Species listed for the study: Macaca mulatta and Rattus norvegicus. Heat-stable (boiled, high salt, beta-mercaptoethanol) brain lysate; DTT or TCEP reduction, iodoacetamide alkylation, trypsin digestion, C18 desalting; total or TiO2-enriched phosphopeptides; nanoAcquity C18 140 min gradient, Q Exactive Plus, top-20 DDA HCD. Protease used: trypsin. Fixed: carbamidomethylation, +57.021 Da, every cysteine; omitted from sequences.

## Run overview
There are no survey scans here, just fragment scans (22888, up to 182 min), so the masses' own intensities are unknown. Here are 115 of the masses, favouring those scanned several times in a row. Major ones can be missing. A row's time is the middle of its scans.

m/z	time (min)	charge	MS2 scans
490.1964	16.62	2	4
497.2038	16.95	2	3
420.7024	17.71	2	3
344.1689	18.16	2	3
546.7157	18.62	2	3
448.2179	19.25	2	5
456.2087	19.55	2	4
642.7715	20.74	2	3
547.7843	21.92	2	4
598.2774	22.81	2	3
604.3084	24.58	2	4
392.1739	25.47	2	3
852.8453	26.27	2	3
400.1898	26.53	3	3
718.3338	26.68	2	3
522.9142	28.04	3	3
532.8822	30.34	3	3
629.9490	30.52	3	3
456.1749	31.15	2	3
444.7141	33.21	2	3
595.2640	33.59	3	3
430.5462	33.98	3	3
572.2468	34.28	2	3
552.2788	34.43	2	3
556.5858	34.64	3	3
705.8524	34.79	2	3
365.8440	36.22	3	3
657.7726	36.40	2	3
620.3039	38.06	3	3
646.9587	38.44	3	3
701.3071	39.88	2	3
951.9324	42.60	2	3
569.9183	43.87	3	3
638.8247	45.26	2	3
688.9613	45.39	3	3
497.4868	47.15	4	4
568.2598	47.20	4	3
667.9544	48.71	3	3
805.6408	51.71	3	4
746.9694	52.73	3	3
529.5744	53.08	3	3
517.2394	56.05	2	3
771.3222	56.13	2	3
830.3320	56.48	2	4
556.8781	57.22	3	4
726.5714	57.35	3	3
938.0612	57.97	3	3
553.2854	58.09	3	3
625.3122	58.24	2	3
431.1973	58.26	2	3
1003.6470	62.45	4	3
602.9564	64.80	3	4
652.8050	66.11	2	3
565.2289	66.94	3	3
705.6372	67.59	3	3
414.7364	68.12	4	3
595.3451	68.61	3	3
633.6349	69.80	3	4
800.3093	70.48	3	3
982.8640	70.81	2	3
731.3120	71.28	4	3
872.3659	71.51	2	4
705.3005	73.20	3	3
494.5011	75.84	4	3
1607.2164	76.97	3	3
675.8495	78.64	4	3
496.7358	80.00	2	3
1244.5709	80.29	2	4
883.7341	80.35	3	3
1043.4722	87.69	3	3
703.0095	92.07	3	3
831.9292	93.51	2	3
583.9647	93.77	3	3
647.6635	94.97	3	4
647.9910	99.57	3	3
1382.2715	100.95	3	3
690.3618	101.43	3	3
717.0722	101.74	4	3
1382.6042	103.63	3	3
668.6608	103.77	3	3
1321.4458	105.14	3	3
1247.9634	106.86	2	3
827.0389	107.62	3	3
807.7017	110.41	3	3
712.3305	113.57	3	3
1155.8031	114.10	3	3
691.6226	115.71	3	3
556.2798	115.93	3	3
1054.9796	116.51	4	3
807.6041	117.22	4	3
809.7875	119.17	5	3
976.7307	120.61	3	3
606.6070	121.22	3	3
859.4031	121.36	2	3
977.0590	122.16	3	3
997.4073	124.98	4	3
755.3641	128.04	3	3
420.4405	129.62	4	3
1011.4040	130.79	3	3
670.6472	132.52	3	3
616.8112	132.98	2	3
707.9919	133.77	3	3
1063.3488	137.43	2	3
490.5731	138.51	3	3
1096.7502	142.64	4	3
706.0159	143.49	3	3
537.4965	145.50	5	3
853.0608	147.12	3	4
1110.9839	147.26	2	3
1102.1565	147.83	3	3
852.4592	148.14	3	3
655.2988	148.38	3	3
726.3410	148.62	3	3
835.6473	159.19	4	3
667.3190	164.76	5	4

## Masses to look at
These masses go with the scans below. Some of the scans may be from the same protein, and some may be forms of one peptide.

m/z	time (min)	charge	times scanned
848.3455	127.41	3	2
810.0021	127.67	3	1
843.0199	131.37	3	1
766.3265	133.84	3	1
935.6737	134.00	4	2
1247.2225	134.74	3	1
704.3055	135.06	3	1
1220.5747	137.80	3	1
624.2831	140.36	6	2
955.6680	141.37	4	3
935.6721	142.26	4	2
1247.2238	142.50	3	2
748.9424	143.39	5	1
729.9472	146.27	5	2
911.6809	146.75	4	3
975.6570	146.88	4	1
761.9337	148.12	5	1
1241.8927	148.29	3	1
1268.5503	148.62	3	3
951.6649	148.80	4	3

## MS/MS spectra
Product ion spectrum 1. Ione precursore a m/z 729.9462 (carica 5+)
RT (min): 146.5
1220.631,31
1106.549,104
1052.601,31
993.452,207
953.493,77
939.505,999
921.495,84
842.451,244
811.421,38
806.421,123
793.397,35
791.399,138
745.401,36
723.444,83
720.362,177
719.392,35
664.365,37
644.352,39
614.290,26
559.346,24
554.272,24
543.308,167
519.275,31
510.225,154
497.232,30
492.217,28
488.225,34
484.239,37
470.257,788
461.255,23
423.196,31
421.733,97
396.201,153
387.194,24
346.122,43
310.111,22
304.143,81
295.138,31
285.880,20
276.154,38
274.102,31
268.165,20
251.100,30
Peak labels: y2 = 276.154; y5 = 543.308; y6 = 644.352; y7 = 745.401; y8 = 842.451; y8²⁺ = 421.733; y9 = 939.505; y9²⁺ = 470.257; y10 = 1052.601; b3 = 310.111; b4 = 423.196; b5 = 510.225; b6²⁺ = 304.143; b7 = 720.362; b8 = 791.399; b8²⁺ = 396.201; b10 = 993.452; b10²⁺ = 497.232; b11 = 1106.549; y9-H2O = 921.495; y9-H2O²⁺ = 461.255; b5-H2O = 492.217; b6-H2O²⁺ = 295.138; b8-H2O²⁺ = 387.194; b10-H2O²⁺ = 488.225; internal-PAV = 268.165; internal-ASD = 274.102; internal-PLASD = 484.239
Candidate peptides:
1. GHDLSPLASDILTNTSGSMDEGDDYLPPTTPAVEK isolated at M+2, favoured
2. GHDLSPLASDILTN[Deamidated]TSGSMDEGDDYLPPTTPAVEK isolated at M+1, outside chance
Either deamidation, or the instrument picked a heavier isotope.

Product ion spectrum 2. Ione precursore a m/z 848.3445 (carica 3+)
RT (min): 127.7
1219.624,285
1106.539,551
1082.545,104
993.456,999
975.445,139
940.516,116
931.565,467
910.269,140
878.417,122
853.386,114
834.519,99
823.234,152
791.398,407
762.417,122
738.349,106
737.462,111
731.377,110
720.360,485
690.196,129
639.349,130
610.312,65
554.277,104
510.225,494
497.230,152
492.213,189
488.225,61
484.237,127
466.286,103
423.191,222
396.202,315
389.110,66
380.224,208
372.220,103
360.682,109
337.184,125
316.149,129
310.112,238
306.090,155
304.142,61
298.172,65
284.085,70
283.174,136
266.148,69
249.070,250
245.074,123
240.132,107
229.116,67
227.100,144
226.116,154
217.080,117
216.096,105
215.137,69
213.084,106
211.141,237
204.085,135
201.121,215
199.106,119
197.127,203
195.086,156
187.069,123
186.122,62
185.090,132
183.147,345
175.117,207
Peak labels: y2 = 249.070; y3 = 306.090; b2 = 195.086; b3 = 310.112; b4 = 423.191; b5 = 510.225; b6²⁺ = 304.142; b7 = 720.360; b7²⁺ = 360.682; b8 = 791.398; b8²⁺ = 396.202; b10 = 993.456; b10²⁺ = 497.230; b11 = 1106.539; b12 = 1219.624; b12²⁺ = 610.312; y8-H3PO4 = 823.234; y9-H3PO4 = 910.269; b5-H2O = 492.213; b10-H2O = 975.445; b10-H2O²⁺ = 488.225; internal-PL-CO = 183.147; internal-SP = 185.090; internal-EG = 187.069; internal-LT-H2O = 197.127; internal-LS = 201.121; internal-PL = 211.141; internal-LT = 215.137; internal-TN = 216.096; internal-DE-CO = 217.080; internal-DL = 229.116; internal-DE = 245.074; internal-LSP = 298.172; internal-DLS = 316.149; internal-PLASD = 484.237
Candidate peptides:
1. GHDLSPLASDILTNTSGS[Phospho]M[Oxidation]DEGDD, uncertain
2. GHDLSPLASDILTNTS[Phospho]GSM[Oxidation]DEGDD, outside chance
3. GHDLSPLASDILTNT[Phospho]SGSM[Oxidation]DEGDD, outside chance
4. GHDLSPLASDILT[Phospho]NTSGSM[Oxidation]DEGDD, outside chance
Same sequence; the site is what is uncertain.

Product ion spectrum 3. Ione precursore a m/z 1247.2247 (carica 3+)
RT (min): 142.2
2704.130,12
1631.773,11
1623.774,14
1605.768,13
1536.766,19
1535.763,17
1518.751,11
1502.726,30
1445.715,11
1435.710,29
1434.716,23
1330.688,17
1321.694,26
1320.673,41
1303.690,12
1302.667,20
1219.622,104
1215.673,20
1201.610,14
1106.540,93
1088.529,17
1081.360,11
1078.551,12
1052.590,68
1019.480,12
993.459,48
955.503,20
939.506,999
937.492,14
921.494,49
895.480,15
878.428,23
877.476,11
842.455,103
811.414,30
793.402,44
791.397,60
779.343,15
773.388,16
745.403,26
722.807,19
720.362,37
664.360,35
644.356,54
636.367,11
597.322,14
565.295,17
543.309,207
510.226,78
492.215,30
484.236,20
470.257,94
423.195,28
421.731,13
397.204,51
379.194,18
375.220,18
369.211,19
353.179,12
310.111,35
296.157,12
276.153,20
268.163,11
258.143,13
Peak labels: y2 = 276.153; y3 = 375.220; y5 = 543.309; y6 = 644.356; y7 = 745.403; y8 = 842.455; y8²⁺ = 421.731; y9 = 939.506; y9²⁺ = 470.257; y10 = 1052.590; y12 = 1330.688; y13 = 1445.715; y14 = 1502.726; y15 = 1631.773; b3 = 310.111; b4 = 423.195; b5 = 510.226; b7 = 720.362; b8 = 791.397; b9 = 878.428; b10 = 993.459; b11 = 1106.540; b12 = 1219.622; b13 = 1320.673; b14 = 1434.716; b15 = 1535.763; y2-H2O = 258.143; y9-H2O = 921.494; b5-H2O = 492.215; b8-H2O = 773.388; b11-H2O = 1088.529; b12-H2O = 1201.610; b13-H2O = 1302.667; b16-NH3 = 1605.768; a11 = 1078.551; internal-PAV = 268.163; internal-PPT = 296.157; internal-SPLA = 369.211; internal-PPTT = 397.204; internal-PLASD = 484.236; internal-PPTTPA = 565.295; internal-PLASDI = 597.322; b14 isotope = 1435.710; b15 isotope = 1536.766
Candidate peptides:
1. GHDLSPLASDILTNTSGS[Phospho]M[Oxidation]DEGDDYLPPTTPAVEK, uncertain
2. GHDLSPLASDILTNTS[Phospho]GSM[Oxidation]DEGDDYLPPTTPAVEK, uncertain
Same sequence; the site is what is uncertain.

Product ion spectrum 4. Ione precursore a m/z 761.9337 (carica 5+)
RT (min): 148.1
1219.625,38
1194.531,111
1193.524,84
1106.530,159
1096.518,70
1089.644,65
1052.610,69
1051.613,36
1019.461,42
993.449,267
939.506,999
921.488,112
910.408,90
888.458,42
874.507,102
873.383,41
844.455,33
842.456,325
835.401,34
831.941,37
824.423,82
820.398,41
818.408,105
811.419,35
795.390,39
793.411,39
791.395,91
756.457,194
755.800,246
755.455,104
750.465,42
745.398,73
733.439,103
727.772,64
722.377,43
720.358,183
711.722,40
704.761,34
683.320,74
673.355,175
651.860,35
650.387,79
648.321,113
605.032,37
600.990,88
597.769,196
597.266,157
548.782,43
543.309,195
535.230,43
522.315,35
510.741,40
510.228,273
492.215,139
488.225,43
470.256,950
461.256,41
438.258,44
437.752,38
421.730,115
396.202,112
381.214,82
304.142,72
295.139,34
Peak labels: y5 = 543.309; y7 = 745.398; y8 = 842.456; y8²⁺ = 421.730; y9 = 939.506; y9²⁺ = 470.256; b5 = 510.228; b6²⁺ = 304.142; b7 = 720.358; b8 = 791.395; b8²⁺ = 396.202; b10 = 993.449; b11 = 1106.530; b12 = 1219.625; y9-H2O = 921.488; y9-H2O²⁺ = 461.256; b5-H2O = 492.215; b6-H2O²⁺ = 295.139; b10-H2O²⁺ = 488.225
Candidate peptides:
1. GHDLSPLASDILTNTS[Phospho]GS[Phospho]MDEGDDYLPPTTPAVEK isolated at M+2, outside chance
2. GHDLSPLASDILT[Phospho]NTS[Phospho]GSMDEGDDYLPPTTPAVEK isolated at M+2, outside chance
3. GHDLSPLASDILTNTS[Phospho]GSMDEGDDY[Phospho]LPPTTPAVEK isolated at M+2, outside chance
4. GHDLSPLASDILT[Phospho]NTSGS[Phospho]MDEGDDYLPPTTPAVEK isolated at M+2, outside chance
Same sequence; the site is what is uncertain.

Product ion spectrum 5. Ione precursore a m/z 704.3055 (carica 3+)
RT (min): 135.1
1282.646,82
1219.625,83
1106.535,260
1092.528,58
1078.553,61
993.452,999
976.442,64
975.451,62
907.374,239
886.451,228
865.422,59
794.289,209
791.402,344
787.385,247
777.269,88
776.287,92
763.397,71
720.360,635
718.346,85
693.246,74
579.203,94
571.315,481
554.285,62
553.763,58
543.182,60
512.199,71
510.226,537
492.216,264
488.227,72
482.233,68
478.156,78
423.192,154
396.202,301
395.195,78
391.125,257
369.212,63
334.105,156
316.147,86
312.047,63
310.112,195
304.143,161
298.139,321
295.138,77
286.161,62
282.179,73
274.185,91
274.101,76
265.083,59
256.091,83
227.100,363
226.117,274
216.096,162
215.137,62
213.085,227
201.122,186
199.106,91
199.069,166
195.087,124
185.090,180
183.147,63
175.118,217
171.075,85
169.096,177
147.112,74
Peak labels: y2 = 265.083; b2 = 195.087; b3 = 310.112; b4 = 423.192; b5 = 510.226; b6²⁺ = 304.143; b7 = 720.360; b8 = 791.402; b8²⁺ = 396.202; b10 = 993.452; b11 = 1106.535; b12 = 1219.625; y3-H3PO4 = 334.105; y4-H3PO4 = 391.125; y5-H3PO4 = 478.156; y6-H3PO4 = 579.203; y7-H3PO4 = 693.246; y8-H3PO4 = 794.289; y9-H3PO4 = 907.374; b5-H2O = 492.216; b6-H2O²⁺ = 295.138; b10-H2O = 975.451; b10-H2O²⁺ = 488.227; a5 = 482.233; a8 = 763.397; internal-SP = 185.090; internal-LS = 201.122; internal-LT = 215.137; internal-TN = 216.096; internal-ASD-H2O = 256.091; internal-ASD = 274.101; internal-PLA = 282.179; internal-DLS-H2O = 298.139; internal-DLS = 316.147; internal-SPLA = 369.212
Candidate peptides:
1. GHDLSPLASDILTNTSGS[Phospho]MD, probable
2. GHDLSPLASDILTNTS[Phospho]GSMD, outside chance
Same sequence; the site is what is uncertain.

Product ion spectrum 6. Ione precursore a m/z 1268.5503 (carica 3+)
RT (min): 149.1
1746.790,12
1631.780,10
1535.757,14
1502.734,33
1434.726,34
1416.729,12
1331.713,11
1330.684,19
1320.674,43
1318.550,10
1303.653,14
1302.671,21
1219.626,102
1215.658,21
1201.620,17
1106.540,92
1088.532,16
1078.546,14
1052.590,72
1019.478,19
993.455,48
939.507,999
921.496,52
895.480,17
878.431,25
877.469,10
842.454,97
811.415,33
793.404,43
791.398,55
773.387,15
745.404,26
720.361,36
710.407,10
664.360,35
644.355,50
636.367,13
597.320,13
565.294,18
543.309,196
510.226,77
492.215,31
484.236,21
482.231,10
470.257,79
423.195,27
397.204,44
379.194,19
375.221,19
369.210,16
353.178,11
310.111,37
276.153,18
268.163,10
Compared with scan 5, this peptide measures about 1692.73 Da heavier. The peaks in common include that scan's b3, b4, b5, b7, b8, b10, b11 and b12.
Peak labels: y2 = 276.153; y3 = 375.221; y5 = 543.309; y6 = 644.355; y7 = 745.404; y8 = 842.454; y9 = 939.507; y9²⁺ = 470.257; y10 = 1052.590; y11 = 1215.658; y12 = 1330.684; y14 = 1502.734; y15 = 1631.780; y16 = 1746.790; b3 = 310.111; b4 = 423.195; b5 = 510.226; b7 = 720.361; b8 = 791.398; b9 = 878.431; b10 = 993.455; b11 = 1106.540; b12 = 1219.626; b13 = 1320.674; b15 = 1535.757; y9-H2O = 921.496; b5-H2O = 492.215; b8-H2O = 773.387; b11-H2O = 1088.532; b12-H2O = 1201.620; a5 = 482.231; a11 = 1078.546; internal-PAV = 268.163; internal-SPLA = 369.210; internal-PPTT = 397.204; internal-PLASD = 484.236; internal-PPTTPA = 565.294; internal-PLASDI = 597.320
Candidate peptides:
1. GHDLSPLASDILTNTS[Phospho]GS[Phospho]MDEGDDYLPPTTPAVEK, probable
2. GHDLSPLASDILTNT[Phospho]S[Phospho]GSMDEGDDYLPPTTPAVEK, outside chance
3. GHDLSPLASDILTNT[Phospho]SGS[Phospho]MDEGDDYLPPTTPAVEK, outside chance
Same sequence; the site is what is uncertain.

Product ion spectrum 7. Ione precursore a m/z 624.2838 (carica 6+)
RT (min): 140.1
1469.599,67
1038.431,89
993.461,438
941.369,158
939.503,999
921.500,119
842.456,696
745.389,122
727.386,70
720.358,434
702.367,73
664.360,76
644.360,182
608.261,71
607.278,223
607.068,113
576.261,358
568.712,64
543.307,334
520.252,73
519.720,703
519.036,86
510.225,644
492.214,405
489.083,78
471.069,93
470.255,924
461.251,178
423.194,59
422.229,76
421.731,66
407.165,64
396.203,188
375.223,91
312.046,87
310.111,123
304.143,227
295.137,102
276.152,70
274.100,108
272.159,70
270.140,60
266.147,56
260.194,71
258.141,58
Peak labels: y2 = 276.152; y3 = 375.223; y5 = 543.307; y5²⁺ = 272.159; y6 = 644.360; y7 = 745.389; y8 = 842.456; y8²⁺ = 421.731; y9 = 939.503; y9²⁺ = 470.255; b3 = 310.111; b4 = 423.194; b5 = 510.225; b6 = 607.278; b6²⁺ = 304.143; b7 = 720.358; b8²⁺ = 396.203; b10 = 993.461; y2-H2O = 258.141; y7-H2O = 727.386; y9-H2O = 921.500; y9-H2O²⁺ = 461.251; b5-H2O = 492.214; b6-H2O²⁺ = 295.137; internal-TPA = 270.140; internal-ASD = 274.100; y8²⁺ isotope = 422.229
Candidate peptides:
1. GHDLSPLASDILTNTS[Phospho]GSM[Oxidation]DEGDDYLPPTTPAVEK isolated at M+1, outside chance
2. GHDLSPLASDILT[Phospho]NTSGSM[Oxidation]DEGDDYLPPTTPAVEK isolated at M+1, outside chance
3. GHDLSPLASDILTNTSGS[Phospho]M[Oxidation]DEGDDYLPPTTPAVEK isolated at M+1, outside chance
4. GHDLSPLASDILTNT[Phospho]SGSM[Oxidation]DEGDDYLPPTTPAVEK isolated at M+1, outside chance
Same sequence; the site is what is uncertain.

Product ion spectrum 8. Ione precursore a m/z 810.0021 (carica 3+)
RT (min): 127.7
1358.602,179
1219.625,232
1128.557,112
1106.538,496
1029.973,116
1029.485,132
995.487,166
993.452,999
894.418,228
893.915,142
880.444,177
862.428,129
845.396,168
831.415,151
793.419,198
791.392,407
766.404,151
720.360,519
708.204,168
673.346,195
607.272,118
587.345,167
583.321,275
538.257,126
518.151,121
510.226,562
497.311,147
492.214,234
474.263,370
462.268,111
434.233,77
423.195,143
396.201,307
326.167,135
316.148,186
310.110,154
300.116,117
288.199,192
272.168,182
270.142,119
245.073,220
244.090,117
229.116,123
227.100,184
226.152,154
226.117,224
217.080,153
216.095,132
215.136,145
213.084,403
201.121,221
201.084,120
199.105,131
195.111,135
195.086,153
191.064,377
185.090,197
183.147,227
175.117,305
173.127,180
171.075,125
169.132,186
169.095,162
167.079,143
Peak labels: y2 = 191.064; b2 = 195.086; b3 = 310.110; b4 = 423.195; b5 = 510.226; b6 = 607.272; b7 = 720.360; b8 = 791.392; b8²⁺ = 396.201; b10 = 993.452; b11 = 1106.538; b12 = 1219.625; y7-H3PO4 = 708.204; b5-H2O = 492.214; internal-DLS = 316.148
Candidate peptides:
1. GHDLSPLASDILTNTSGS[Phospho]M[Oxidation]DEGD, outside chance
2. GHDLSPLASDILTNTS[Phospho]GSM[Oxidation]DEGD, outside chance
3. GHDLSPLASDILTNT[Phospho]SGSM[Oxidation]DEGD, outside chance
4. GHDLSPLASDILT[Phospho]NTSGSM[Oxidation]DEGD, outside chance
Same sequence; the site is what is uncertain.

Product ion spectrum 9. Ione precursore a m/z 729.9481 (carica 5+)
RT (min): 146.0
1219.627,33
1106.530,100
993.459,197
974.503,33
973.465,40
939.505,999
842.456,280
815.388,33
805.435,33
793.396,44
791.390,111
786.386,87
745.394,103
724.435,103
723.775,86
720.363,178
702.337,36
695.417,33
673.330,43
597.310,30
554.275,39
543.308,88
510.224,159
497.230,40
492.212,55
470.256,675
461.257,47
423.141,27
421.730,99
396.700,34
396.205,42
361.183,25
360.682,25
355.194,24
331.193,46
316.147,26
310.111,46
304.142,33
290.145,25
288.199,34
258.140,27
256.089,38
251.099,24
Peak labels: y5 = 543.308; y7 = 745.394; y8 = 842.456; y8²⁺ = 421.730; y9 = 939.505; y9²⁺ = 470.256; b3 = 310.111; b5 = 510.224; b6²⁺ = 304.142; b7 = 720.363; b7²⁺ = 360.682; b8 = 791.390; b8²⁺ = 396.205; b10 = 993.459; b10²⁺ = 497.230; b11 = 1106.530; b12 = 1219.627; y2-H2O = 258.140; y9-H2O²⁺ = 461.257; b5-H2O = 492.212; b7-H2O = 702.337; internal-DLS = 316.147; b7²⁺ isotope = 361.183
Candidate peptides:
1. GHDLSPLASDILTNTSGSMDEGDDYLPPTTPAVEK isolated at M+2, favoured
2. GHDLSPLASDILTN[Deamidated]TSGSMDEGDDYLPPTTPAVEK isolated at M+1, outside chance
Either deamidation, or the instrument picked a heavier isotope.

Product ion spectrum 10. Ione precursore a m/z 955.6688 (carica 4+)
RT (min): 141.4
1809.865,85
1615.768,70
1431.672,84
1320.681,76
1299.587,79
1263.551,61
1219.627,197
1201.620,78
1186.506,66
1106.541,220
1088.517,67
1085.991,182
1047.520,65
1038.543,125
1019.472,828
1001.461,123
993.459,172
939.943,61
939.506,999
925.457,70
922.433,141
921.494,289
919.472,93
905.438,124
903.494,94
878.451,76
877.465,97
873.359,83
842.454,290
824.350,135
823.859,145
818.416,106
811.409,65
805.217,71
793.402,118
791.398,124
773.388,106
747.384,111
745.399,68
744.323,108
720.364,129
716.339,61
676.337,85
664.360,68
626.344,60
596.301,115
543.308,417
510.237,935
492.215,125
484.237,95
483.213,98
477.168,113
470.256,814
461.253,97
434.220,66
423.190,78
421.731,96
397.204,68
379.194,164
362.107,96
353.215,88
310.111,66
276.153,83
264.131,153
Peak labels: y2 = 276.153; y5 = 543.308; y7 = 745.399; y8 = 842.454; y8²⁺ = 421.731; y9 = 939.506; y9²⁺ = 470.256; b3 = 310.111; b4 = 423.190; b7 = 720.364; b8 = 791.398; b10 = 993.459; b11 = 1106.541; b12 = 1219.627; b13 = 1320.681; y6-H2O = 626.344; y9-H2O = 921.494; y9-H2O²⁺ = 461.253; b5-H2O = 492.215; b8-H2O = 773.388; b11-H2O = 1088.517; b12-H2O = 1201.620; internal-PPTT = 397.204; internal-PLASD = 484.237
Candidate peptides:
1. GHDLSPLASDILTNTS[Phospho]GS[Phospho]M[Oxidation]DEGDDYLPPTTPAVEK, outside chance
2. GHDLSPLASDILTNT[Phospho]S[Phospho]GSM[Oxidation]DEGDDYLPPTTPAVEK, outside chance
3. GHDLSPLASDILTNT[Phospho]SGS[Phospho]M[Oxidation]DEGDDYLPPTTPAVEK, outside chance
4. GHDLSPLASDILTNTS[Phospho]GSM[Oxidation]DEGDDY[Phospho]LPPTTPAVEK, outside chance
Same sequence; the site is what is uncertain.

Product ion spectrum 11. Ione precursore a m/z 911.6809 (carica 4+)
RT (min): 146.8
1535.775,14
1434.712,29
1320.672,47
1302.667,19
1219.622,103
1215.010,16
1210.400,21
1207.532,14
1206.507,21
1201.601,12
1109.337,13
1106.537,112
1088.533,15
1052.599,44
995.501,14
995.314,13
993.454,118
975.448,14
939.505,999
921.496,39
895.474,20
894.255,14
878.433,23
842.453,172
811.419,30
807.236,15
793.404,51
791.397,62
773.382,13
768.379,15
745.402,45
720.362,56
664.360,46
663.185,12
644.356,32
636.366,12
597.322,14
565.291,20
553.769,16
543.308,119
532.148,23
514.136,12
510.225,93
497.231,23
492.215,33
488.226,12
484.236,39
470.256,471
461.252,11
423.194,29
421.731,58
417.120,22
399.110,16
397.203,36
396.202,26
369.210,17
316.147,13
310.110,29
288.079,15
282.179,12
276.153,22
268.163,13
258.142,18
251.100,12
Compared with scan 6, the neutral mass is about 159.93 Da lighter. Recurring here: scan 6's y2, y5, y6, y7, y8, y9, y9²⁺ and y10.
Peak labels: y2 = 276.153; y5 = 543.308; y6 = 644.356; y7 = 745.402; y8 = 842.453; y8²⁺ = 421.731; y9 = 939.505; y9²⁺ = 470.256; y10 = 1052.599; b3 = 310.110; b4 = 423.194; b5 = 510.225; b7 = 720.362; b8 = 791.397; b8²⁺ = 396.202; b9 = 878.433; b10 = 993.454; b10²⁺ = 497.231; b11 = 1106.537; b11²⁺ = 553.769; b12 = 1219.622; b13 = 1320.672; b14 = 1434.712; b15²⁺ = 768.379; b24²⁺ = 1215.010; y2-H2O = 258.142; y9-H2O = 921.496; y9-H2O²⁺ = 461.252; b5-H2O = 492.215; b8-H2O = 773.382; b10-H2O = 975.448; b10-H2O²⁺ = 488.226; b11-H2O = 1088.533; b12-H2O = 1201.601; b13-H2O = 1302.667; b24-NH3²⁺ = 1206.507; internal-PAV = 268.163; internal-PLA = 282.179; internal-GDD = 288.079; internal-DLS = 316.147; internal-SPLA = 369.210; internal-PPTT = 397.203; internal-DEGD = 417.120; internal-PLASD = 484.236; internal-PPTTPA = 565.291; internal-PLASDI = 597.322
Candidate peptides:
1. GHDLSPLASDILTNTSGSMDEGDDYLPPTTPAVEK, secure

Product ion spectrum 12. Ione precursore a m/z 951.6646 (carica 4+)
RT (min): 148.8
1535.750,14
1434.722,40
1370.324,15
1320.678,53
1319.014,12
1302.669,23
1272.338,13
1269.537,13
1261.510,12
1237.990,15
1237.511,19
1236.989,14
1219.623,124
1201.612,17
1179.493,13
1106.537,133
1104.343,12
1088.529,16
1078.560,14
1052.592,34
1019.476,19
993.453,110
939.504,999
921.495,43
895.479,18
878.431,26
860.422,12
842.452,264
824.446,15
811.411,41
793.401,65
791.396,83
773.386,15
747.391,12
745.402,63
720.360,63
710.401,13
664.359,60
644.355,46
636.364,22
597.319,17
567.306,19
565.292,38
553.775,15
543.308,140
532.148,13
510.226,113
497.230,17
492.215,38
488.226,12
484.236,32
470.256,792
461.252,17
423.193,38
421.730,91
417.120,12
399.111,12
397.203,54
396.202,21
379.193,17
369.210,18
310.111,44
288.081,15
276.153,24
Same neutral mass as scan 6, in a different charge state and at about the same time. Recurring here: that scan's y2, y5, y6, y7, y8, y9, y9²⁺ and y10.
Peak labels: y2 = 276.153; y5 = 543.308; y6 = 644.355; y7 = 745.402; y8 = 842.452; y8²⁺ = 421.730; y9 = 939.504; y9²⁺ = 470.256; y10 = 1052.592; b3 = 310.111; b4 = 423.193; b5 = 510.226; b7 = 720.360; b8 = 791.396; b8²⁺ = 396.202; b9 = 878.431; b10 = 993.453; b10²⁺ = 497.230; b11 = 1106.537; b11²⁺ = 553.775; b12 = 1219.623; b15 = 1535.750; y8-H2O = 824.446; y9-H2O = 921.495; y9-H2O²⁺ = 461.252; b5-H2O = 492.215; b8-H2O = 773.386; b9-H2O = 860.422; b10-H2O²⁺ = 488.226; b11-H2O = 1088.529; b12-H2O = 1201.612; internal-GDD = 288.081; internal-SPLA = 369.210; internal-PPTT = 397.203; internal-DEGD = 417.120; internal-PLASD = 484.236; internal-PPTTPA = 565.292; internal-PTTPAV = 567.306; internal-PLASDI = 597.319
Candidate peptides:
1. GHDLSPLASDILTNTS[Phospho]GS[Phospho]MDEGDDYLPPTTPAVEK, uncertain
2. GHDLSPLASDILTNTS[Phospho]GSMDEGDDY[Phospho]LPPTTPAVEK, outside chance
3. GHDLSPLASDILTNTSGS[Phospho]MDEGDDY[Phospho]LPPTTPAVEK, outside chance
Same sequence; the site is what is uncertain.

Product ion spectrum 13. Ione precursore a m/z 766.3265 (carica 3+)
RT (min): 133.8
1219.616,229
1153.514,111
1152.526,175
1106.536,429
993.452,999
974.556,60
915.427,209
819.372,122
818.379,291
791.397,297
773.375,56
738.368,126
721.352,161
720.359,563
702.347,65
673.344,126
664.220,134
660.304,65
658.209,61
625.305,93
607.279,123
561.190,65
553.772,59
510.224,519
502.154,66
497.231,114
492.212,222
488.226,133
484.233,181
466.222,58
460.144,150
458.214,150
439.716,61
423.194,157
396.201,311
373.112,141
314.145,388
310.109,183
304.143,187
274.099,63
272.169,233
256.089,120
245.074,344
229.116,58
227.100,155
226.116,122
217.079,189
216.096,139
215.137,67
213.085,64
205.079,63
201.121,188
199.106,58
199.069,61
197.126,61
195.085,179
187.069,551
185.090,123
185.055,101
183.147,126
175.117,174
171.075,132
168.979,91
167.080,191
Peak labels: y2 = 205.079; b2 = 195.085; b3 = 310.109; b4 = 423.194; b5 = 510.224; b6 = 607.279; b6²⁺ = 304.143; b7 = 720.359; b8 = 791.397; b8²⁺ = 396.201; b9²⁺ = 439.716; b10 = 993.452; b10²⁺ = 497.231; b11 = 1106.536; b11²⁺ = 553.772; b12 = 1219.616; y2-H2O = 187.069; y7-H3PO4 = 664.220; b5-H2O = 492.212; b7-H2O = 702.347; b10-H2O²⁺ = 488.226; internal-SP-H2O = 167.080; internal-SP = 185.090; internal-LT-H2O = 197.126; internal-LS = 201.121; internal-LT = 215.137; internal-TN = 216.096; internal-DE-CO = 217.079; internal-DL = 229.116; internal-DE = 245.074; internal-ASD-H2O = 256.089; internal-ASD = 274.099; internal-PLASD = 484.233
Candidate peptides:
1. GHDLSPLASDILTNTS[Phospho]GSMDEG, uncertain
2. GHDLSPLASDILTNTSGS[Phospho]MDEG, uncertain
3. GHDLSPLASDILTNT[Phospho]SGSMDEG, outside chance
4. GHDLSPLASDILT[Phospho]NTSGSMDEG, outside chance
Same sequence; the site is what is uncertain.

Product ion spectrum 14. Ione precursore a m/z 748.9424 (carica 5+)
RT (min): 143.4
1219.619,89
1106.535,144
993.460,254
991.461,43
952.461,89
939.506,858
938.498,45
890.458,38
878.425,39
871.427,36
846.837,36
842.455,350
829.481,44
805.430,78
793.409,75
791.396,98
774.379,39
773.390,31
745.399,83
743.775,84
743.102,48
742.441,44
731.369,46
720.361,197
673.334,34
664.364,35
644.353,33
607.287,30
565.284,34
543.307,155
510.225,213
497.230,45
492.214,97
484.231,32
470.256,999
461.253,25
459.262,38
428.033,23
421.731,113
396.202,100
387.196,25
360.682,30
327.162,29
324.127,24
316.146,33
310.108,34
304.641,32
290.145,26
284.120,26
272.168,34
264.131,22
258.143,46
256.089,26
Peak labels: y5 = 543.307; y6 = 644.353; y7 = 745.399; y8 = 842.455; y8²⁺ = 421.731; y9 = 939.506; y9²⁺ = 470.256; b3 = 310.108; b5 = 510.225; b7 = 720.361; b7²⁺ = 360.682; b8 = 791.396; b8²⁺ = 396.202; b9 = 878.425; b10 = 993.460; b10²⁺ = 497.230; b11 = 1106.535; b12 = 1219.619; y2-H2O = 258.143; y9-H2O²⁺ = 461.253; b5-H2O = 492.214; b8-H2O = 773.390; b8-H2O²⁺ = 387.196; internal-DLS = 316.146; internal-PLASD = 484.231
Candidate peptides:
1. GHDLSPLASDILTNTS[Phospho]GSM[Oxidation]DEGDDYLPPTTPAVEK isolated at M+1, outside chance
2. GHDLSPLASDILTNTSGS[Phospho]M[Oxidation]DEGDDYLPPTTPAVEK isolated at M+1, outside chance
3. GHDLSPLASDILTNTSGSM[Oxidation]DEGDDY[Phospho]LPPTTPAVEK isolated at M+1, outside chance
4. GHDLSPLASDILTNT[Phospho]SGSM[Oxidation]DEGDDYLPPTTPAVEK isolated at M+1, outside chance
Same sequence; the site is what is uncertain.

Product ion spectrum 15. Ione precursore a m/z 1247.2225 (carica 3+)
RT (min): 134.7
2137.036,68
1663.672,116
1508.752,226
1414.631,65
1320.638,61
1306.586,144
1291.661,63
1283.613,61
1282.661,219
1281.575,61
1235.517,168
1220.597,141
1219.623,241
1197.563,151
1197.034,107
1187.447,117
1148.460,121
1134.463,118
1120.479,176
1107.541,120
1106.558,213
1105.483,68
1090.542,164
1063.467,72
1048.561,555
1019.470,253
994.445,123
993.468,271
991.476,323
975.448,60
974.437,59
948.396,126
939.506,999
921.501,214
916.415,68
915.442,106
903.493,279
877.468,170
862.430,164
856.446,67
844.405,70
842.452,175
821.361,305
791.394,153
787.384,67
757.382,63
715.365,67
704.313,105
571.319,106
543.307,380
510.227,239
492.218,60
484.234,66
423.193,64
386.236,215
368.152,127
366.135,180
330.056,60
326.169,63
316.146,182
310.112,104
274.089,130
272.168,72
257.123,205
Peak labels: y5 = 543.307; y8 = 842.452; y9 = 939.506; b3 = 310.112; b4 = 423.193; b5 = 510.227; b8 = 791.394; b10 = 993.468; b11 = 1106.558; b12 = 1219.623; y9-H2O = 921.501; b5-H2O = 492.218; b10-H2O = 975.448; internal-DLS = 316.146; internal-PLASD = 484.234
Candidate peptides:
1. GHDLSPLASDILTNTSGSM[Oxidation]DEGDDY[Phospho]LPPTTPAVEK, outside chance
2. GHDLSPLASDILTNTS[Phospho]GSM[Oxidation]DEGDDYLPPTTPAVEK, outside chance
3. GHDLSPLASDILTNTSGS[Phospho]M[Oxidation]DEGDDYLPPTTPAVEK, outside chance
4. GHDLSPLASDILTNT[Phospho]SGSM[Oxidation]DEGDDYLPPTTPAVEK, outside chance
Same sequence; the site is what is uncertain.

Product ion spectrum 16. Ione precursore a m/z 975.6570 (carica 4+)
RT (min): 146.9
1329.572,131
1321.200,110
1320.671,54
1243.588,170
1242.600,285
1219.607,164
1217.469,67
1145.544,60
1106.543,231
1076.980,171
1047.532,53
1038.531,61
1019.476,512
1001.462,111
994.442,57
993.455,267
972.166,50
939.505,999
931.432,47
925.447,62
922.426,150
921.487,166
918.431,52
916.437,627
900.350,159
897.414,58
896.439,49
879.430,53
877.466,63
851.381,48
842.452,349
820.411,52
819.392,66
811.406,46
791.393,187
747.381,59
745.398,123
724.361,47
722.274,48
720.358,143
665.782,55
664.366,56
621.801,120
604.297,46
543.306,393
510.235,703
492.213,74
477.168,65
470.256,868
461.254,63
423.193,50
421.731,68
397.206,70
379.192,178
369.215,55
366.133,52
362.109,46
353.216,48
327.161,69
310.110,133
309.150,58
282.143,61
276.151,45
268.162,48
Peak labels: y2 = 276.151; y5 = 543.306; y7 = 745.398; y8 = 842.452; y8²⁺ = 421.731; y9 = 939.505; y9²⁺ = 470.256; b3 = 310.110; b4 = 423.193; b7 = 720.358; b8 = 791.393; b10 = 993.455; b11 = 1106.543; b12 = 1219.607; b13 = 1320.671; y9-H2O = 921.487; y9-H2O²⁺ = 461.254; b5-H2O = 492.213; internal-PAV = 268.162; internal-PPTT = 397.206
Candidate peptides:
1. GHDLSPLASDILTNT[Phospho]S[Phospho]GS[Phospho]M[Oxidation]DEGDDYLPPTTPAVEK, outside chance
2. GHDLSPLASDILTNTS[Phospho]GS[Phospho]M[Oxidation]DEGDDY[Phospho]LPPTTPAVEK, outside chance
3. GHDLSPLASDILTNT[Phospho]S[Phospho]GSM[Oxidation]DEGDDY[Phospho]LPPTTPAVEK, outside chance
4. GHDLSPLASDILTNT[Phospho]SGS[Phospho]M[Oxidation]DEGDDY[Phospho]LPPTTPAVEK, outside chance
Same sequence; the site is what is uncertain.

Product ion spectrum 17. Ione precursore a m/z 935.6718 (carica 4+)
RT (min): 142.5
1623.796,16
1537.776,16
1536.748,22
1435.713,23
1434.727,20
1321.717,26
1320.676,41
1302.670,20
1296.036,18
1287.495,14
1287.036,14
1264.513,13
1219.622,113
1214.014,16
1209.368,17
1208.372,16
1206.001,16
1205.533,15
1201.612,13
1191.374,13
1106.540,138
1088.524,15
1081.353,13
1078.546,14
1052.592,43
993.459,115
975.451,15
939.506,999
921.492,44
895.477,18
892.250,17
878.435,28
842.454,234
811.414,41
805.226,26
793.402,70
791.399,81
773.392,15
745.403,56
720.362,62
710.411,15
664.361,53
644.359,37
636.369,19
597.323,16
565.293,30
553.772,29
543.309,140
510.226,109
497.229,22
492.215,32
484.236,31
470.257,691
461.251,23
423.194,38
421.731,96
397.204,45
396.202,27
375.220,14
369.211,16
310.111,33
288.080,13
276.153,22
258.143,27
Peak labels: y2 = 276.153; y3 = 375.220; y5 = 543.309; y6 = 644.359; y7 = 745.403; y8 = 842.454; y8²⁺ = 421.731; y9 = 939.506; y9²⁺ = 470.257; y10 = 1052.592; b3 = 310.111; b4 = 423.194; b5 = 510.226; b7 = 720.362; b8 = 791.399; b8²⁺ = 396.202; b9 = 878.435; b10 = 993.459; b10²⁺ = 497.229; b11 = 1106.540; b11²⁺ = 553.772; b12 = 1219.622; b13 = 1320.676; y2-H2O = 258.143; y9-H2O = 921.492; y9-H2O²⁺ = 461.251; b5-H2O = 492.215; b8-H2O = 773.392; b10-H2O = 975.451; b11-H2O = 1088.524; b12-H2O = 1201.612; b24-H3PO4²⁺ = 1214.014; a11 = 1078.546; internal-GDD = 288.080; internal-SPLA = 369.211; internal-PPTT = 397.204; internal-PLASD = 484.236; internal-PPTTPA = 565.293; internal-PLASDI = 597.323
Candidate peptides:
1. GHDLSPLASDILTNTS[Phospho]GSM[Oxidation]DEGDDYLPPTTPAVEK, uncertain
2. GHDLSPLASDILTNTSGS[Phospho]M[Oxidation]DEGDDYLPPTTPAVEK, outside chance
3. GHDLSPLASDILTNT[Phospho]SGSM[Oxidation]DEGDDYLPPTTPAVEK, outside chance
Same sequence; the site is what is uncertain.

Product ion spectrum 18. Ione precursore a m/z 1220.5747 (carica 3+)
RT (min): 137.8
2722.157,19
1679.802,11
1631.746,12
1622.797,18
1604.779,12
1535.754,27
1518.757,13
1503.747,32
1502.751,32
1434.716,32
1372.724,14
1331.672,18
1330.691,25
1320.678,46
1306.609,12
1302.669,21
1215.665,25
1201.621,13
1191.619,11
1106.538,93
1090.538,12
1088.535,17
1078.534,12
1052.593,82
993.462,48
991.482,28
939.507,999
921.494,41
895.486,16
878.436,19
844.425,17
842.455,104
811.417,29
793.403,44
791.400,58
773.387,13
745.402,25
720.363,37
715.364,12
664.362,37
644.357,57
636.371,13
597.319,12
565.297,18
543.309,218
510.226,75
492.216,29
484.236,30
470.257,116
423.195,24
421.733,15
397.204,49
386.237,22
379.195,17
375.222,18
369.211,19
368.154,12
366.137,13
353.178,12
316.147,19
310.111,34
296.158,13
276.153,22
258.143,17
Compared with scan 11, the neutral mass is about 16.01 Da heavier. The peaks in common include scan 11's y5, y6, y7, y8, y8²⁺, y9, y9²⁺ and y10.
Peak labels: y2 = 276.153; y3 = 375.222; y5 = 543.309; y6 = 644.357; y7 = 745.402; y8 = 842.455; y8²⁺ = 421.733; y9 = 939.507; y9²⁺ = 470.257; y10 = 1052.593; y11 = 1215.665; y12 = 1330.691; y14 = 1502.751; y15 = 1631.746; b3 = 310.111; b4 = 423.195; b5 = 510.226; b7 = 720.363; b8 = 791.400; b9 = 878.436; b10 = 993.462; b11 = 1106.538; b13 = 1320.678; b14 = 1434.716; b15 = 1535.754; b16 = 1622.797; b17 = 1679.802; y2-H2O = 258.143; y9-H2O = 921.494; b5-H2O = 492.216; b8-H2O = 773.387; b11-H2O = 1088.535; b12-H2O = 1201.621; b13-H2O = 1302.669; b15-NH3 = 1518.757; b16-H2O = 1604.779; internal-PPT = 296.158; internal-DLS = 316.147; internal-SPLA = 369.211; internal-PPTT = 397.204; internal-PLASD = 484.236; internal-PPTTPA = 565.297; internal-PLASDI = 597.319; y14 isotope = 1503.747
Candidate peptides:
1. GHDLSPLASDILTNTSGSM[Oxidation]DEGDDYLPPTTPAVEK, secure

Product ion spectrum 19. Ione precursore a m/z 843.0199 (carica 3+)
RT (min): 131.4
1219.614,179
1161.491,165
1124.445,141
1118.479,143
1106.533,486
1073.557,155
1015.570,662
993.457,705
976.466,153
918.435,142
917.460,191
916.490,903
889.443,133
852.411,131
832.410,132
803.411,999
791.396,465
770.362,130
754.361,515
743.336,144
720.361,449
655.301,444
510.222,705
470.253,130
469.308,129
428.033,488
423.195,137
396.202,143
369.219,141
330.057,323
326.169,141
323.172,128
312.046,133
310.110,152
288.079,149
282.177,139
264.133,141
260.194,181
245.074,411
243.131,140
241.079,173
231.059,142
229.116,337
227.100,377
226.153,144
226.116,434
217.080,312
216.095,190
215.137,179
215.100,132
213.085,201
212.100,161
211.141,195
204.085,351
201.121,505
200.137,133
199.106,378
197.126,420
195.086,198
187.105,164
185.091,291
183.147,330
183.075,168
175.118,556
Peak labels: b2 = 195.086; b3 = 310.110; b4 = 423.195; b4²⁺ = 212.100; b5 = 510.222; b7 = 720.361; b8 = 791.396; b8²⁺ = 396.202; b10 = 993.457; b11 = 1106.533; b12 = 1219.614; y2-H2O = 231.059; y3-H2O = 288.079; internal-PLA = 282.177
Candidate peptides:
1. GHDLSPLASDILTNTS[Phospho]GSMDEGDD, outside chance
2. GHDLSPLASDILTNTSGS[Phospho]MDEGDD, outside chance
3. GHDLSPLASDILTNT[Phospho]SGSMDEGDD, outside chance
4. GHDLSPLASDILT[Phospho]NTSGSMDEGDD, outside chance
Same sequence; the site is what is uncertain.

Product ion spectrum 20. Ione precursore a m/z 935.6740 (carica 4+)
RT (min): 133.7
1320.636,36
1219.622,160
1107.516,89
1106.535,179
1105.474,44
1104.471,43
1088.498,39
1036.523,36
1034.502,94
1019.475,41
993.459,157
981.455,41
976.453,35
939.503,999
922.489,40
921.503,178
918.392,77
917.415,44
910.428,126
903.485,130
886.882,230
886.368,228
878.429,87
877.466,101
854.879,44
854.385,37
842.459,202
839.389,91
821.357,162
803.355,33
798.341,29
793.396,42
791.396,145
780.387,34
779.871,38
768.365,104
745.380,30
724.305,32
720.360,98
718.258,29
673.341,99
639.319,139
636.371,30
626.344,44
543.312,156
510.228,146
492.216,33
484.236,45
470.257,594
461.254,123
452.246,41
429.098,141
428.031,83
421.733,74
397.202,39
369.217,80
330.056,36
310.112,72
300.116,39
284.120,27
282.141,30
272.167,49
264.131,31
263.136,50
Peak labels: y5 = 543.312; y8 = 842.459; y8²⁺ = 421.733; y9 = 939.503; y9²⁺ = 470.257; b3 = 310.112; b5 = 510.228; b7 = 720.360; b8 = 791.396; b9 = 878.429; b10 = 993.459; b11 = 1106.535; b12 = 1219.622; y6-H2O = 626.344; y9-H2O = 921.503; y9-NH3 = 922.489; y9-H2O²⁺ = 461.254; y21-H3PO4²⁺ = 1104.471; b5-H2O = 492.216; internal-PPTT = 397.202; internal-PLASD = 484.236
Candidate peptides:
1. GHDLSPLASDILTNTS[Phospho]GSM[Oxidation]DEGDDYLPPTTPAVEK, outside chance
2. GHDLSPLASDILTNTSGS[Phospho]M[Oxidation]DEGDDYLPPTTPAVEK, outside chance
3. GHDLSPLASDILTNTSGSM[Oxidation]DEGDDY[Phospho]LPPTTPAVEK, outside chance
4. GHDLSPLASDILTNT[Phospho]SGSM[Oxidation]DEGDDYLPPTTPAVEK, outside chance
Same sequence; the site is what is uncertain.

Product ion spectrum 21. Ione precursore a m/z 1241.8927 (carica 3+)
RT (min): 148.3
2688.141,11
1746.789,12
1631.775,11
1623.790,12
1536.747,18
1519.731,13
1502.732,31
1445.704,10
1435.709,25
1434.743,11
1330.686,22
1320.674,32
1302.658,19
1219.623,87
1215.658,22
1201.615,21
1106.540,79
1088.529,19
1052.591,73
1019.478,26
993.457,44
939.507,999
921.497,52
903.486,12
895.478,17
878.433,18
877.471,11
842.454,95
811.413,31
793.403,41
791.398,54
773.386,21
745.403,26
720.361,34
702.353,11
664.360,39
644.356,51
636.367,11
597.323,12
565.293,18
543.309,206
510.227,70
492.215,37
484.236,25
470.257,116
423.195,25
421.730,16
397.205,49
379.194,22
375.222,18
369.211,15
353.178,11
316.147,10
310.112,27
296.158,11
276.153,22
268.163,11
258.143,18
Peak labels: y2 = 276.153; y3 = 375.222; y5 = 543.309; y6 = 644.356; y7 = 745.403; y8 = 842.454; y8²⁺ = 421.730; y9 = 939.507; y9²⁺ = 470.257; y10 = 1052.591; y11 = 1215.658; y12 = 1330.686; y13 = 1445.704; y14 = 1502.732; y15 = 1631.775; y16 = 1746.789; b3 = 310.112; b4 = 423.195; b5 = 510.227; b7 = 720.361; b8 = 791.398; b9 = 878.433; b10 = 993.457; b11 = 1106.540; b12 = 1219.623; b13 = 1320.674; y2-H2O = 258.143; y9-H2O = 921.497; b5-H2O = 492.215; b7-H2O = 702.353; b8-H2O = 773.386; b11-H2O = 1088.529; b12-H2O = 1201.615; b13-H2O = 1302.658; internal-PAV = 268.163; internal-PPT = 296.158; internal-DLS = 316.147; internal-SPLA = 369.211; internal-PPTT = 397.205; internal-PLASD = 484.236; internal-PPTTPA = 565.293; internal-PLASDI = 597.323
Candidate peptides:
1. GHDLSPLASDILTNTS[Phospho]GSMDEGDDYLPPTTPAVEK, uncertain
2. GHDLSPLASDILTNTSGS[Phospho]MDEGDDYLPPTTPAVEK, outside chance
3. GHDLSPLASDILTNT[Phospho]SGSMDEGDDYLPPTTPAVEK, outside chance
Same sequence; the site is what is uncertain.

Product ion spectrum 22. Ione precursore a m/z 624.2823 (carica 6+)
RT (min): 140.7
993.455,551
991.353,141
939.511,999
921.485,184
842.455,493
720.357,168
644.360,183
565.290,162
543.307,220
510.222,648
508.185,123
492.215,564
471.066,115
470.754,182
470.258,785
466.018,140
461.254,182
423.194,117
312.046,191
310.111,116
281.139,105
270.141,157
Peak labels: y5 = 543.307; y6 = 644.360; y8 = 842.455; y9 = 939.511; y9²⁺ = 470.258; b3 = 310.111; b4 = 423.194; b5 = 510.222; b7 = 720.357; b10 = 993.455; y9-H2O = 921.485; y9-H2O²⁺ = 461.254; b5-H2O = 492.215; internal-TPA = 270.141; internal-PPTTPA = 565.290
Candidate peptides:
1. GHDLSPLASDILTNTS[Phospho]GSM[Oxidation]DEGDDYLPPTTPAVEK isolated at M+1, outside chance
2. GHDLSPLASDILTNTSGS[Phospho]M[Oxidation]DEGDDYLPPTTPAVEK isolated at M+1, outside chance
3. GHDLSPLASDILT[Phospho]NTSGSM[Oxidation]DEGDDYLPPTTPAVEK isolated at M+1, outside chance
4. GHDLSPLASDILTNT[Phospho]SGSM[Oxidation]DEGDDYLPPTTPAVEK isolated at M+1, outside chance
Same sequence; the site is what is uncertain.

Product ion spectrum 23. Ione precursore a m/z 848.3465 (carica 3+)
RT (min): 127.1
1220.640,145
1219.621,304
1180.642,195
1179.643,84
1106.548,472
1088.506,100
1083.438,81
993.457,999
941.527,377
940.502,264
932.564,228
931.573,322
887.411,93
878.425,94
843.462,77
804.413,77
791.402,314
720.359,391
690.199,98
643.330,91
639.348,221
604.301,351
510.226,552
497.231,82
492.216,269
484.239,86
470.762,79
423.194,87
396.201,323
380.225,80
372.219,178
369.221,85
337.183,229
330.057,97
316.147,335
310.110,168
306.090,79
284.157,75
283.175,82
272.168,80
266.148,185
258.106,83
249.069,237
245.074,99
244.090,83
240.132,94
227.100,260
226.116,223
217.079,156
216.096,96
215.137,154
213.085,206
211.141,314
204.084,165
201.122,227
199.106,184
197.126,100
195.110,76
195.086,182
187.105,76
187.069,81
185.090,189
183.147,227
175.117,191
Peak labels: y2 = 249.069; y3 = 306.090; b2 = 195.086; b3 = 310.110; b4 = 423.194; b5 = 510.226; b7 = 720.359; b8 = 791.402; b8²⁺ = 396.201; b9 = 878.425; b10 = 993.457; b10²⁺ = 497.231; b11 = 1106.548; b12 = 1219.621; b5-H2O = 492.216; internal-DLS = 316.147; internal-PLASD = 484.239
Candidate peptides:
1. GHDLSPLASDILTNTS[Phospho]GSM[Oxidation]DEGDD, outside chance
2. GHDLSPLASDILTNTSGS[Phospho]M[Oxidation]DEGDD, outside chance
3. GHDLSPLASDILTNT[Phospho]SGSM[Oxidation]DEGDD, outside chance
4. GHDLSPLASDILT[Phospho]NTSGSM[Oxidation]DEGDD, outside chance
Same sequence; the site is what is uncertain.

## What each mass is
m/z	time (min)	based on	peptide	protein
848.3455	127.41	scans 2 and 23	GHDLSPLASDILTNTSGS[Phospho]M[Oxidation]DEGDD (site uncertain)	Map2
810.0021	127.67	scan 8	GHDLSPLASDILTNTSGS[Phospho]M[Oxidation]DEGD (site uncertain)	Map2
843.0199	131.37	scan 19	GHDLSPLASDILTNTS[Phospho]GSMDEGDD (site uncertain)	Map2
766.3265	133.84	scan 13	GHDLSPLASDILTNTS[Phospho]GSMDEG (site uncertain)	Map2
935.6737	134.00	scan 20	GHDLSPLASDILTNTS[Phospho]GSM[Oxidation]DEGDDYLPPTTPAVEK (site uncertain)	Map2
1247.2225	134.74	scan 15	GHDLSPLASDILTNTSGSM[Oxidation]DEGDDY[Phospho]LPPTTPAVEK (only a guess)	Map2, if the peptide is right
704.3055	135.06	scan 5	GHDLSPLASDILTNTSGS[Phospho]MD (site uncertain)	Map2
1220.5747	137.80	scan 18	GHDLSPLASDILTNTSGSM[Oxidation]DEGDDYLPPTTPAVEK	Map2
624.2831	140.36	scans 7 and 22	GHDLSPLASDILTNTS[Phospho]GSM[Oxidation]DEGDDYLPPTTPAVEK isolated at M+1 (only a guess)	Map2, if the peptide is right
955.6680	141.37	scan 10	GHDLSPLASDILTNTS[Phospho]GS[Phospho]M[Oxidation]DEGDDYLPPTTPAVEK (only a guess)	Map2, if the peptide is right
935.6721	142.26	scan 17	GHDLSPLASDILTNTS[Phospho]GSM[Oxidation]DEGDDYLPPTTPAVEK (site uncertain)	Map2
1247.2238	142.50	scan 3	GHDLSPLASDILTNTSGS[Phospho]M[Oxidation]DEGDDYLPPTTPAVEK (site uncertain)	Map2
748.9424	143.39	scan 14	GHDLSPLASDILTNTS[Phospho]GSM[Oxidation]DEGDDYLPPTTPAVEK isolated at M+1 (only a guess)	Map2, if the peptide is right
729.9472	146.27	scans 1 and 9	GHDLSPLASDILTNTSGSMDEGDDYLPPTTPAVEK isolated at M+2 (uncertain)	Map2
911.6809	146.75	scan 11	GHDLSPLASDILTNTSGSMDEGDDYLPPTTPAVEK	Map2
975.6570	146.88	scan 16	GHDLSPLASDILTNT[Phospho]S[Phospho]GS[Phospho]M[Oxidation]DEGDDYLPPTTPAVEK (only a guess)	Map2, if the peptide is right
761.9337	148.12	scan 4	GHDLSPLASDILTNTS[Phospho]GS[Phospho]MDEGDDYLPPTTPAVEK isolated at M+2 (only a guess)	Map2, if the peptide is right
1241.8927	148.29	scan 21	GHDLSPLASDILTNTS[Phospho]GSMDEGDDYLPPTTPAVEK (site uncertain)	Map2
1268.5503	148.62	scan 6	GHDLSPLASDILTNTS[Phospho]GS[Phospho]MDEGDDYLPPTTPAVEK (site uncertain)	Map2
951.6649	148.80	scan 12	GHDLSPLASDILTNTS[Phospho]GS[Phospho]MDEGDDYLPPTTPAVEK (site uncertain)	Map2

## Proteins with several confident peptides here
- Scans 1, 2, 3, 5, 6, 8, 9, 11, 12, 13, 17, 18, 19, 20, 21 and 23: 5 peptides of Microtubule-associated protein 2 (Map2, P15146, Rattus norvegicus). These scans cover residues 724-758 of its 1861 residues. Scans 4, 7, 10, 14, 15, 16 and 22 may belong here too.